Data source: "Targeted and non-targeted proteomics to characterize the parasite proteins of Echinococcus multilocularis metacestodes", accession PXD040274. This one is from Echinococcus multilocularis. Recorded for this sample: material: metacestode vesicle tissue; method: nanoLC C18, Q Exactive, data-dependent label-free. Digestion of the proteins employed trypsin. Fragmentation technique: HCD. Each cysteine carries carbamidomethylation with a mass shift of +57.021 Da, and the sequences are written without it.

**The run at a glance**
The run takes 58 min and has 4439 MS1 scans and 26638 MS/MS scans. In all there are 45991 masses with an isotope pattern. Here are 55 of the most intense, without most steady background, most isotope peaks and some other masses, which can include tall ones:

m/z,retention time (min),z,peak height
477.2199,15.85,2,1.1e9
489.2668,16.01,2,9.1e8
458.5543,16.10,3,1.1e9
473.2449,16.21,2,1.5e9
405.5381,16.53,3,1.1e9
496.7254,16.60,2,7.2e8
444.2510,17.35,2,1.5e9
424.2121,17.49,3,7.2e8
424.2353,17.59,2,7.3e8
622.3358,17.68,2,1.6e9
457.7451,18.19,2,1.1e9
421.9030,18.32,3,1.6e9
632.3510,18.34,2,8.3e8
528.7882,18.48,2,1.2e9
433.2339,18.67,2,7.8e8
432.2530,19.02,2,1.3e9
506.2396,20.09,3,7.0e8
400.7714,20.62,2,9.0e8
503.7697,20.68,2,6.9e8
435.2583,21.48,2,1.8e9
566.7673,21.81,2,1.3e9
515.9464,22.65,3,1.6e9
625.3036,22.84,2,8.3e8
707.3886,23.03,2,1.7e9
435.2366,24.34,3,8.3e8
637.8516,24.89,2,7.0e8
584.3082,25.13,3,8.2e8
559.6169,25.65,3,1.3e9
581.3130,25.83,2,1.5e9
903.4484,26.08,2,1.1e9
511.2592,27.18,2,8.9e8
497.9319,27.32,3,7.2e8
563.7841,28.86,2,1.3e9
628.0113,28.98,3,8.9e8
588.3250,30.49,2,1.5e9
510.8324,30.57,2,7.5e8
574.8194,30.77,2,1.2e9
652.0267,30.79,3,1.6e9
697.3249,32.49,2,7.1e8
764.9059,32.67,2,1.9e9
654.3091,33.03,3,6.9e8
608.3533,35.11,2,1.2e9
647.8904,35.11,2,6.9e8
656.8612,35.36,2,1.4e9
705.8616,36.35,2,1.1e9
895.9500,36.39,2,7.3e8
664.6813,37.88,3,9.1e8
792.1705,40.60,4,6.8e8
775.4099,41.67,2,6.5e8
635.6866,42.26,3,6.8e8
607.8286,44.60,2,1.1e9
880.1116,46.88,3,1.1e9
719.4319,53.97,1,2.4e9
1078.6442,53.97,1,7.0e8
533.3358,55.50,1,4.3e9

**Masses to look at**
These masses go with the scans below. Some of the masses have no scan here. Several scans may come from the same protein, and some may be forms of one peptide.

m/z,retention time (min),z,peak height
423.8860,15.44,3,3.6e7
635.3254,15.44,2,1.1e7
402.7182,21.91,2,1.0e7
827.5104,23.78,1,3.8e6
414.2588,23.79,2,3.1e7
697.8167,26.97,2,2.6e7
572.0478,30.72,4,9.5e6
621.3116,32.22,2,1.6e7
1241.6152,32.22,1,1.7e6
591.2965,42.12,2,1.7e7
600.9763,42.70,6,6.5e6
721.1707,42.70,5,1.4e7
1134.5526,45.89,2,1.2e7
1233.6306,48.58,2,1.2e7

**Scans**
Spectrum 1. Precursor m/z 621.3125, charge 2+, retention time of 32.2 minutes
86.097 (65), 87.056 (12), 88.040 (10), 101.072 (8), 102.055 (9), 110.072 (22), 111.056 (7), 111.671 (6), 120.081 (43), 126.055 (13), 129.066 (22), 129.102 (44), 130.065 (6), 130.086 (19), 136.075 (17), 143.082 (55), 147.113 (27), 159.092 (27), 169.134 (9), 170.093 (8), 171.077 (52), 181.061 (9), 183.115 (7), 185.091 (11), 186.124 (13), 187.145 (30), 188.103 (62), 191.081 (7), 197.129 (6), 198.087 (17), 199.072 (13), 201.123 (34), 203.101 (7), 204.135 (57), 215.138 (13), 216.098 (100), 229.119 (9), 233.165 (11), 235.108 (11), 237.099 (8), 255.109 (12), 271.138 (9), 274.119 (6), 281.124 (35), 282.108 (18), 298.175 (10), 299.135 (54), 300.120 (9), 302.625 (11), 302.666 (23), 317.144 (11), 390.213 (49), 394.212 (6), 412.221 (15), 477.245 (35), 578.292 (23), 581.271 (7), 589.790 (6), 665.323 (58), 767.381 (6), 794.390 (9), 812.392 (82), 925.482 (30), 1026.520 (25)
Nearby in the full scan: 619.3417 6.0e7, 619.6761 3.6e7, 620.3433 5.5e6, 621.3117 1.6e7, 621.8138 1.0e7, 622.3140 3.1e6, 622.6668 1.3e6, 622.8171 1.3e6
Candidate: NTTLFSTSWGK
How sure: near certain
Identified fragments: 86.10 L/I immonium, 87.06 a1, 120.08 F immonium, 129.10 y1-18, 130.09 y1-17, 147.11 y1, 159.09 W immonium, 185.09 int. TT-18, 186.12 y2-18, 187.15 int. TL-28, 188.10 a2, 197.13 int. TL-18, 198.09 b2-18, 199.07 b2-17, 203.10 int. TT, 204.14 y2, 215.14 int. TL, 216.10 b2, 235.11 int. FS, 274.12 int. SW, 299.14 b3-18, 300.12 b3-17, 317.14 b3, 390.21 y3, 412.22 b4-18, 477.25 y4, 578.29 y5, 665.32 y6, 794.39 y7-18, 812.39 y7, 925.48 y8, 1026.52 y9

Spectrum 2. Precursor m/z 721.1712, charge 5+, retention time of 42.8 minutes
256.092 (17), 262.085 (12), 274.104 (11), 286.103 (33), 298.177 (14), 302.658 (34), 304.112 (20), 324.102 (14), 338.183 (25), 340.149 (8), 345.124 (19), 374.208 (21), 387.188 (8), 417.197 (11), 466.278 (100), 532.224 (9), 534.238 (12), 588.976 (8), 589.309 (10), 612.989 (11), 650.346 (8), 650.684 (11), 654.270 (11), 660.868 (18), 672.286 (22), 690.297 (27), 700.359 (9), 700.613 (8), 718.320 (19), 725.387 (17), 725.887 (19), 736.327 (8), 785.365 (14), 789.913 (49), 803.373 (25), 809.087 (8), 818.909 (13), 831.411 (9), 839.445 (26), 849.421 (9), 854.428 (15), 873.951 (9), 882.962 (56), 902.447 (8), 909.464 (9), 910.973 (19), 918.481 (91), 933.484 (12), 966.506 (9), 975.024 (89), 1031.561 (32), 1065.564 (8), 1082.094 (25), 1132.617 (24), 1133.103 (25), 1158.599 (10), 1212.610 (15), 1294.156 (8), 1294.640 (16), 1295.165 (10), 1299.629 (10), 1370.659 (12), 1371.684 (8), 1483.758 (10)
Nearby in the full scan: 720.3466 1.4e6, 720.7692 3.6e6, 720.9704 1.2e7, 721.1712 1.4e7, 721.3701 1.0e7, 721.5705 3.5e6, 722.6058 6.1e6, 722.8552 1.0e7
Candidate: SSELDSALPLYCTTILASVEEVRPHIHDYRK via the M+2 peak
How sure: near certain
Identified fragments: 256.09 int. DSA-18, 262.09 int. CT, 274.10 int. DSA, 286.10 b3-18, 304.11 b3, 324.10 int. YC, 374.21 int. PLY, 387.19 int. LDSA, 417.20 b4, 466.28 y3, 532.22 b5, 534.24 int. PLYC, 588.98 y14^3, 589.31 y14^3 13C, 650.35 y16^3, 650.68 y16^3 13C, 660.87 y10^2, 672.29 b7-18, 690.30 b7, 700.36 y5-18, 725.39 y11^2, 725.89 y11^2 13C, 785.37 b8-18, 789.91 y12^2, 803.37 b8, 839.45 y13^2, 873.95 y14-18^2, 882.96 y14^2, 909.46 y15-18^2, 918.48 y15^2, 966.51 y16-17^2, 975.02 y16^2, 1031.56 y17^2, 1065.56 y8, 1082.09 y18^2, 1132.62 y19^2, 1212.61 y20^2, 1294.16 y21^2

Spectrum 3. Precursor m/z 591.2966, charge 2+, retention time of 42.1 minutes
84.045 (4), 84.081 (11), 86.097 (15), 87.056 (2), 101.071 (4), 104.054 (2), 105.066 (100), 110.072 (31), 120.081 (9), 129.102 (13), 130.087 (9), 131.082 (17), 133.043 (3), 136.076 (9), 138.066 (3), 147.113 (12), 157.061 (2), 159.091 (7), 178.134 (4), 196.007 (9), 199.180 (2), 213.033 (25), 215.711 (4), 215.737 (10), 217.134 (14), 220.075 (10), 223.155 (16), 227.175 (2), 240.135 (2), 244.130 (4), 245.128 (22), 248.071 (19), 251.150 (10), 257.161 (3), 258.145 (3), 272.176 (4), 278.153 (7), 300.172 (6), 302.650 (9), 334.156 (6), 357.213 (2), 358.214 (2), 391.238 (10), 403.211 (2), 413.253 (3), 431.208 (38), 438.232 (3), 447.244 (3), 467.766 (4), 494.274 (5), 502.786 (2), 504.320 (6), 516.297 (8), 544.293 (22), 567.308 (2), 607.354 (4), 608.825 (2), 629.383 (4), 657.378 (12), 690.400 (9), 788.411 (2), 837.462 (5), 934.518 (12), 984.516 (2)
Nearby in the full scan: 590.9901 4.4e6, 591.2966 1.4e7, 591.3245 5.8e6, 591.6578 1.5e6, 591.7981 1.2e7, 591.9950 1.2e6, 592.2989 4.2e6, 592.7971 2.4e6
Candidate: SCPFWILMK
How sure: near certain
Identified fragments: 84.08 K-17 immonium, 86.10 L/I immonium, 104.05 M immonium, 120.08 F immonium, 129.10 y1-18, 130.09 y1-17, 133.04 C(cam) immonium, 147.11 y1, 159.09 W immonium, 220.08 a2, 248.07 b2, 278.15 y2, 358.21 int. ILM, 391.24 y3, 413.25 int. WIL, 431.21 int. PFW, 467.77 y7^2, 504.32 y4, 544.29 int. PFWI, 657.38 int. PFWIL, 690.40 y5, 788.41 int. PFWILM, 837.46 y6, 934.52 y7

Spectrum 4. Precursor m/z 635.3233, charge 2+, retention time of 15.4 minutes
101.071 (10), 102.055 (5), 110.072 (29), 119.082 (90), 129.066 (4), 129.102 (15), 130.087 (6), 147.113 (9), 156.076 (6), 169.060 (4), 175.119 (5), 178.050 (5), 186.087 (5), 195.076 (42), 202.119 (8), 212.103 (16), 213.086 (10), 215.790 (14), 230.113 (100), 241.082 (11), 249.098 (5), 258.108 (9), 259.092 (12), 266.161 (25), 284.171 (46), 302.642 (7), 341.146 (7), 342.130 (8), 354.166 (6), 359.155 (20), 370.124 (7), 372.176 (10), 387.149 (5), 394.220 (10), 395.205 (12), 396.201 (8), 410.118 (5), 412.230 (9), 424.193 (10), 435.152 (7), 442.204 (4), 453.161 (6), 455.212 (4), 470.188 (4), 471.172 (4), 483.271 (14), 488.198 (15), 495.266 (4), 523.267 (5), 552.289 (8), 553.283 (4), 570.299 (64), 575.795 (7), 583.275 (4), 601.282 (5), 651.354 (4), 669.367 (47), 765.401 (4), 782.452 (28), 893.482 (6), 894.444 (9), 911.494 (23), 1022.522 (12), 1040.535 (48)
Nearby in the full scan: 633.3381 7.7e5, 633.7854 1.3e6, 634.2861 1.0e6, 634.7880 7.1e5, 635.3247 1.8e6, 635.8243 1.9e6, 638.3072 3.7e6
Candidate: TQEELVSAQHK
How sure: near certain
Identified fragments: 101.07 Q immonium, 102.06 E immonium, 110.07 H immonium, 129.10 y1-18, 130.09 y1-17, 147.11 y1, 202.12 a2, 212.10 b2-18, 213.09 b2-17, 230.11 b2, 241.08 int. EE-18, 258.11 int. QE, 259.09 int. EE, 266.16 y2-18, 284.17 y2, 341.15 b3-18, 342.13 b3-17, 354.17 int. EEL-18, 359.16 b3, 372.18 int. EEL, 387.15 int. QEE, 394.22 y3-18, 395.21 y3-17, 412.23 y3, 424.19 int. SAQH, 470.19 b4-18, 471.17 b4-17, 483.27 y4, 488.20 b4, 552.29 y5-18, 570.30 y5, 575.80 y10-18^2, 583.28 b5-18, 601.28 b5, 651.35 y6-18, 669.37 y6, 782.45 y7, 893.48 y8-18, 911.49 y8, 1022.52 y9-18, 1040.54 y9

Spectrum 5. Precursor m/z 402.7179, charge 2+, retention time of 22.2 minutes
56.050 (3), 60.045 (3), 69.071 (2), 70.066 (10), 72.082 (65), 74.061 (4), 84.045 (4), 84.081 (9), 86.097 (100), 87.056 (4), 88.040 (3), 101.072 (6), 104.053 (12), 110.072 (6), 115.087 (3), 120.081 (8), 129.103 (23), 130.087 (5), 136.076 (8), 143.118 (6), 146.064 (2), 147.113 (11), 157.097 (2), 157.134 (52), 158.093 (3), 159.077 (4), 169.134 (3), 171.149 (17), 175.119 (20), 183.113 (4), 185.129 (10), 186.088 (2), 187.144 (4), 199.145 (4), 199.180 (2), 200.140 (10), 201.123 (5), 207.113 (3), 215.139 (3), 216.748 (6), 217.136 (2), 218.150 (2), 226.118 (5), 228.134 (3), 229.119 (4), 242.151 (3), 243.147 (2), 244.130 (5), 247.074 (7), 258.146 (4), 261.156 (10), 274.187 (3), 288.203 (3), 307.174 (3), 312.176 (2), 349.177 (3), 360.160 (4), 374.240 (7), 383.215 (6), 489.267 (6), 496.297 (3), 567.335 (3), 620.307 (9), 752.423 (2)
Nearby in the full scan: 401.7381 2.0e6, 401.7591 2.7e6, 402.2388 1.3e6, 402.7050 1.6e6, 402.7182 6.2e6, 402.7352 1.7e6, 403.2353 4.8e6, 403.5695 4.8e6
Candidate: ALMDLNK
How sure: near certain
Identified fragments: 84.08 K-17 immonium, 86.10 L/I immonium, 87.06 N immonium, 88.04 D immonium, 104.05 M immonium, 129.10 y1-18, 130.09 y1-17, 147.11 y1, 157.13 a2, 185.13 b2, 200.14 int. LN-28, 201.12 int. DL-28, 228.13 int. LN, 229.12 int. DL, 243.15 y2-18, 244.13 y2-17, 247.07 int. MD, 261.16 y2, 360.16 int. LMD, 374.24 y3, 489.27 y4, 620.31 y5

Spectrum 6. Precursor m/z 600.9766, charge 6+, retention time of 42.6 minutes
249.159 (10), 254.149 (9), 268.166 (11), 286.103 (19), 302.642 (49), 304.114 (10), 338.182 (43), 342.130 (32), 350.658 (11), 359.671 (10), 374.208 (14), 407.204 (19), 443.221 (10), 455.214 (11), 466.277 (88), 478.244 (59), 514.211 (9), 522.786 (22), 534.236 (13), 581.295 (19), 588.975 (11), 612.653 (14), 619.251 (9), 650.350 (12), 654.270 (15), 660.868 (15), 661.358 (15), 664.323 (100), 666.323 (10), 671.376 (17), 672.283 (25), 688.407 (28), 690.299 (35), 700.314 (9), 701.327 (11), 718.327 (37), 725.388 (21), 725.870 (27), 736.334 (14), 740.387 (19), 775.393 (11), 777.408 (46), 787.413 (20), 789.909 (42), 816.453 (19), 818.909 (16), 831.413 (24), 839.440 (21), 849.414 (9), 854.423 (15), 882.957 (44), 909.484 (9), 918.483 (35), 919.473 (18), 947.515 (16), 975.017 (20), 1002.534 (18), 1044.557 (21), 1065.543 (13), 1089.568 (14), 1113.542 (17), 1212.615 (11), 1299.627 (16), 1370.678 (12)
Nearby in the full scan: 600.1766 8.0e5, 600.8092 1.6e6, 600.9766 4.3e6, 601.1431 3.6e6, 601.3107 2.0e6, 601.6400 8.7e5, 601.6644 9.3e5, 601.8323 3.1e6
Candidate: SSELDSALPLYCTTILASVEEVRPHIHDYRK via the M+1 peak
How sure: very likely
Identified fragments: 286.10 b3-18, 304.11 b3, 374.21 int. PLY, 466.28 y3, 514.21 b5-18, 534.24 int. PLYC, 581.30 y4, 588.98 y14^3, 612.65 y15^3, 619.25 b6, 650.35 y16^3, 660.87 y10^2, 672.28 b7-18, 690.30 b7, 701.33 y5-17, 725.39 y11^2, 736.33 int. PLYCTT, 789.91 y12^2, 839.44 y13^2, 882.96 y14^2, 909.48 y15-18^2, 918.48 y15^2, 975.02 y16^2, 1065.54 y8, 1212.62 y20^2

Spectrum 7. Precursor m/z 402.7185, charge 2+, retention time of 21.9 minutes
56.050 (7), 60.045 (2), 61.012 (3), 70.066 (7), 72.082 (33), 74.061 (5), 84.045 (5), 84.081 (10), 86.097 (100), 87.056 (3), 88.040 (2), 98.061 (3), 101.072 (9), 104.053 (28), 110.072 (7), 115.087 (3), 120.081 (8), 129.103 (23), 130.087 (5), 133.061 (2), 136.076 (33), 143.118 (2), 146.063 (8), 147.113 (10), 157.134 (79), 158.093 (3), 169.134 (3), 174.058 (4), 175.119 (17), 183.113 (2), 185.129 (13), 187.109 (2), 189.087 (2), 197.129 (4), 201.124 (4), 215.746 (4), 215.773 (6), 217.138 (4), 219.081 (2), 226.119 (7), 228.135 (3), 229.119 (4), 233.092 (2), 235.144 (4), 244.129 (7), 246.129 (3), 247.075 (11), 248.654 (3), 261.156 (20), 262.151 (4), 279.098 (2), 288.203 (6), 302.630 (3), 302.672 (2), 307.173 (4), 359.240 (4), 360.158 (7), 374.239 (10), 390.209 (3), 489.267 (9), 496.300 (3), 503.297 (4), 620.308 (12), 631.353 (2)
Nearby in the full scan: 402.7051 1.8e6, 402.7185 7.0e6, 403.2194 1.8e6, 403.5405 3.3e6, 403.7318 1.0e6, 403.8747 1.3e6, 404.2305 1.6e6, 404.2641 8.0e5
The same precursor as scan 5 and at about the same time. Recurring here: that scan's b2, y1, y2, y3, y4 and y5.
Candidate: ALMDLNK
How sure: near certain
Identified fragments: 84.08 K-17 immonium, 86.10 L/I immonium, 87.06 N immonium, 88.04 D immonium, 104.05 M immonium, 129.10 y1-18, 130.09 y1-17, 147.11 y1, 157.13 a2, 185.13 b2, 201.12 int. DL-28, 219.08 int. MD-28, 228.14 int. LN, 229.12 int. DL, 244.13 y2-17, 247.08 int. MD, 261.16 y2, 360.16 int. LMD, 374.24 y3, 489.27 y4, 620.31 y5

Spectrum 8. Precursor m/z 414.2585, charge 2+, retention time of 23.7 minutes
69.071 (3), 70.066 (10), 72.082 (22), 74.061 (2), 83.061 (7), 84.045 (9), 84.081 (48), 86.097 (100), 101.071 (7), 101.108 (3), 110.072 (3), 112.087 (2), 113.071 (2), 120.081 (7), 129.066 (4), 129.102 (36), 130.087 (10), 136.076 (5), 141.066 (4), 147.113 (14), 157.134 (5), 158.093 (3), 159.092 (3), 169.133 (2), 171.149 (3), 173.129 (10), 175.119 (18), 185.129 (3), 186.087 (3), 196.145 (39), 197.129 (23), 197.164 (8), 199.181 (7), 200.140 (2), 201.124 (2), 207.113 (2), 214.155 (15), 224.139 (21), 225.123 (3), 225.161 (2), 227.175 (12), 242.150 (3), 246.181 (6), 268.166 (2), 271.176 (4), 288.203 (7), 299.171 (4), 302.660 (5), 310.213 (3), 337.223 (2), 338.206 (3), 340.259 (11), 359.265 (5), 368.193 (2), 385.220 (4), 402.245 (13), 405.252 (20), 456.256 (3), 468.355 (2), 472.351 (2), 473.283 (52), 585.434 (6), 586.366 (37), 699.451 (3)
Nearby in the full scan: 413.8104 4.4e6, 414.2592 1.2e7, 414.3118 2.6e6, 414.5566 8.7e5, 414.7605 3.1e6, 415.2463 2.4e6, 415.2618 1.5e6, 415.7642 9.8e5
Candidate: QLIANLR
How sure: near certain
Identified fragments: 84.05 Q-17 immonium, 86.10 L/I immonium, 101.07 a1, 112.09 R-17 immonium, 157.13 int. IA-28, 158.09 y1-17, 175.12 y1, 185.13 int. IA, 186.09 int. AN, 199.18 int. LI-28, 214.16 a2, 224.14 b2-18, 225.12 b2-17, 227.18 int. LI, 242.15 b2, 271.18 y2-17, 288.20 y2, 299.17 int. IAN, 337.22 b3-18, 338.21 b3-17, 385.22 y3-17, 402.25 y3, 405.25 p-18^2, 456.26 y4-17, 473.28 y4, 586.37 y5, 699.45 y6
Probably mixed in: KIIILVK (2+), giving 147.11 y1, 246.18 y2, 359.27 y3, 468.36 b4, 472.35 y4, 585.43 y5

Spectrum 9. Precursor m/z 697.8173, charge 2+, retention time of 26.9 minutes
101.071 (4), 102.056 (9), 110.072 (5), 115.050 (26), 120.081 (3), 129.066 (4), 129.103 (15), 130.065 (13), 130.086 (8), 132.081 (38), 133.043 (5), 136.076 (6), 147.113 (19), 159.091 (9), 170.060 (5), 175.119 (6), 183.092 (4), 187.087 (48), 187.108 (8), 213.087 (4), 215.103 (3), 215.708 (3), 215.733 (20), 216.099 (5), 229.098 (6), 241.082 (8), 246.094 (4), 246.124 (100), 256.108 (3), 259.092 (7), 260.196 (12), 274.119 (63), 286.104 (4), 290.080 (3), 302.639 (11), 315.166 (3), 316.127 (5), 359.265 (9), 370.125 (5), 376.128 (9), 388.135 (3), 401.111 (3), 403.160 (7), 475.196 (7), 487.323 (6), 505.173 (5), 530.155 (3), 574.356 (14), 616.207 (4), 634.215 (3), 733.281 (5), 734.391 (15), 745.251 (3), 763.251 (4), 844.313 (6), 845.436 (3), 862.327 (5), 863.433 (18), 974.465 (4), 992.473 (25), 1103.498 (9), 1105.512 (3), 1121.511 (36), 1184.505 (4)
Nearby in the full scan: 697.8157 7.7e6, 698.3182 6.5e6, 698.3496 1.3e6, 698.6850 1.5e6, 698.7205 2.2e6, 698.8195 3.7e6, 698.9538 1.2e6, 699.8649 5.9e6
Candidate: SWEEECSQVLK
How sure: near certain
Identified fragments: 101.07 Q immonium, 102.06 E immonium, 129.10 y1-18, 130.09 y1-17, 133.04 C(cam) immonium, 147.11 y1, 159.09 W immonium, 216.10 int. SQ, 241.08 int. EE-18, 246.12 a2, 256.11 b2-18, 259.09 int. EE, 260.20 y2, 274.12 b2, 290.08 int. EC, 315.17 int. SQV, 316.13 int. WE, 359.27 y3, 370.13 int. EEE-18, 376.13 int. CSQ, 388.14 int. EEE, 403.16 b3, 475.20 int. CSQV, 487.32 y4, 505.17 int. ECSQ, 574.36 y5, 734.39 y6, 863.43 y7, 974.47 y8-18, 992.47 y8, 1103.50 y9-18, 1121.51 y9

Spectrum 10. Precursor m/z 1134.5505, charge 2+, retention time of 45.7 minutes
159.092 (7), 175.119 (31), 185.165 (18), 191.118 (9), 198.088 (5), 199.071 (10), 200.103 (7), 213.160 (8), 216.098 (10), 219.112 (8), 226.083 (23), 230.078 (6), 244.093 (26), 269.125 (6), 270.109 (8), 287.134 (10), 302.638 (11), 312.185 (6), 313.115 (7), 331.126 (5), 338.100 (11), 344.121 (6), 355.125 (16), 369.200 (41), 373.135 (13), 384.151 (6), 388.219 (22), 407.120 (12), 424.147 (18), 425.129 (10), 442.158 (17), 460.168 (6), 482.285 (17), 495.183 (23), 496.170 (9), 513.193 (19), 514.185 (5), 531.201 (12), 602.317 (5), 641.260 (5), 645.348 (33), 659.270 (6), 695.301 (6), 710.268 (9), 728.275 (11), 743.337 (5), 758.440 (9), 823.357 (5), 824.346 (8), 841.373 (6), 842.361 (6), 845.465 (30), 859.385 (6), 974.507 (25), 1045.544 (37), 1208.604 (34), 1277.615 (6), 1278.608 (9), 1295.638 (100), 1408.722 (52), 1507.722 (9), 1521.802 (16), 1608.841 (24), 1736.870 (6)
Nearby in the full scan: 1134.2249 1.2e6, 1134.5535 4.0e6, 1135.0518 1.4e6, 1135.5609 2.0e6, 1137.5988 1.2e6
Candidate: ENESAQSLISYAESIYIGHR via the M+1 peak
How sure: near certain
Identified fragments: 175.12 y1, 200.10 int. AQ, 216.10 a2, 226.08 b2-18, 244.09 b2, 269.13 int. SAQ-18, 287.13 int. SAQ, 313.12 int. NES-18, 331.13 int. NES, 355.13 b3-18, 369.20 y3, 373.14 b3, 442.16 b4-18, 460.17 b4, 482.29 y4, 513.19 b5-18, 514.19 b5-17, 531.20 b5, 641.26 b6-18, 645.35 y5, 659.27 b6, 758.44 y6, 841.37 b8-18, 842.36 b8-17, 845.47 y7, 859.39 b8, 974.51 y8, 1045.54 y9, 1208.60 y10, 1277.62 y11-18, 1278.61 y11-17, 1295.64 y11, 1408.72 y12, 1521.80 y13, 1608.84 y14

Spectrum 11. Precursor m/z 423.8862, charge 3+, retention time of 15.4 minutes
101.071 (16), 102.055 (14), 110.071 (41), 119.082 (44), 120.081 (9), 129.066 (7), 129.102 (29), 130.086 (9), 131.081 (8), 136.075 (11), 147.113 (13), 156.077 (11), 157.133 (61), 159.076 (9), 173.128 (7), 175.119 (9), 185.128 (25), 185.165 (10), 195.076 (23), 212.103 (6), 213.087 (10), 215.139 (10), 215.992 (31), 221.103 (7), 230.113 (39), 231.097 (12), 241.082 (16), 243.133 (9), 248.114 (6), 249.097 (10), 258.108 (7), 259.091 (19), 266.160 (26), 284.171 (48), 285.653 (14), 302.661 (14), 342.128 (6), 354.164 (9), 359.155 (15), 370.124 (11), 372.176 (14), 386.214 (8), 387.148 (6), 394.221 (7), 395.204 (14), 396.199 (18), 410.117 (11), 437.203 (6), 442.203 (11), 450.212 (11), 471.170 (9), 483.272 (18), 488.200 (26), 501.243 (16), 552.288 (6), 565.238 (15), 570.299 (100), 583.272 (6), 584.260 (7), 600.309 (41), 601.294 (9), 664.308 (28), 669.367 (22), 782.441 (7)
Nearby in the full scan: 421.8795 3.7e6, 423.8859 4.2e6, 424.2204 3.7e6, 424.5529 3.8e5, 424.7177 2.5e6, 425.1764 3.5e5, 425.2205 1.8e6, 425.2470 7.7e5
Same neutral mass as scan 4, in a different charge state and at about the same time. Shared peaks include that scan's b2, b3, b4, y1, y2, y4, y5 and y6.
Candidate: TQEELVSAQHK
How sure: near certain
Identified fragments: 101.07 Q immonium, 102.06 E immonium, 110.07 H immonium, 129.10 y1-18, 130.09 y1-17, 147.11 y1, 212.10 b2-18, 213.09 b2-17, 230.11 b2, 266.16 y2-18, 284.17 y2, 285.65 y5^2, 342.13 b3-17, 354.16 int. EEL-18, 359.16 b3, 372.18 int. EEL, 387.15 int. QEE, 394.22 y3-18, 395.20 y3-17, 471.17 b4-17, 483.27 y4, 488.20 b4, 552.29 y5-18, 570.30 y5, 583.27 b5-18, 584.26 b5-17, 669.37 y6

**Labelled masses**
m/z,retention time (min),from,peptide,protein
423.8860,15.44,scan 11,TQEELVSAQHK,RhoGAP domain containing protein (A0A068Y5H5)
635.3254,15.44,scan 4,TQEELVSAQHK,RhoGAP domain containing protein (A0A068Y5H5)
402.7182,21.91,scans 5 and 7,ALMDLNK,RhoGAP domain containing protein (A0A068Y5H5)
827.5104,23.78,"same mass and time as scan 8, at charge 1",QLIANLR,RhoGAP domain containing protein (A0A068Y5H5)
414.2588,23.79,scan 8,QLIANLR,RhoGAP domain containing protein (A0A068Y5H5)
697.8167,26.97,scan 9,SWEEECSQVLK,RhoGAP domain containing protein (A0A068Y5H5)
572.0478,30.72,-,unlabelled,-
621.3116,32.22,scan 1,NTTLFSTSWGK,RhoGAP domain containing protein (A0A068Y5H5)
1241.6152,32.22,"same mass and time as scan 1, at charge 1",NTTLFSTSWGK,RhoGAP domain containing protein (A0A068Y5H5)
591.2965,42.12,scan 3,SCPFWILMK,RhoGAP domain containing protein (A0A068Y5H5)
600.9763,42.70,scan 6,SSELDSALPLYCTTILASVEEVRPHIHDYRK via the M+1 peak,RhoGAP domain containing protein (A0A068Y5H5)
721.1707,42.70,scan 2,SSELDSALPLYCTTILASVEEVRPHIHDYRK via the M+2 peak,RhoGAP domain containing protein (A0A068Y5H5)
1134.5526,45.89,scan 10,ENESAQSLISYAESIYIGHR via the M+1 peak,RhoGAP domain containing protein (A0A068Y5H5)
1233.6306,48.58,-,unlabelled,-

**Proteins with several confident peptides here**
- Scans 1, 2, 3, 4, 5, 6, 7, 8, 9, 10 and 11: 8 peptides of RhoGAP domain containing protein (A0A068Y5H5). These scans cover residues 14-44, 49-59, 68-87, 95-112, 120-126 and 136-155 of its 666 residues.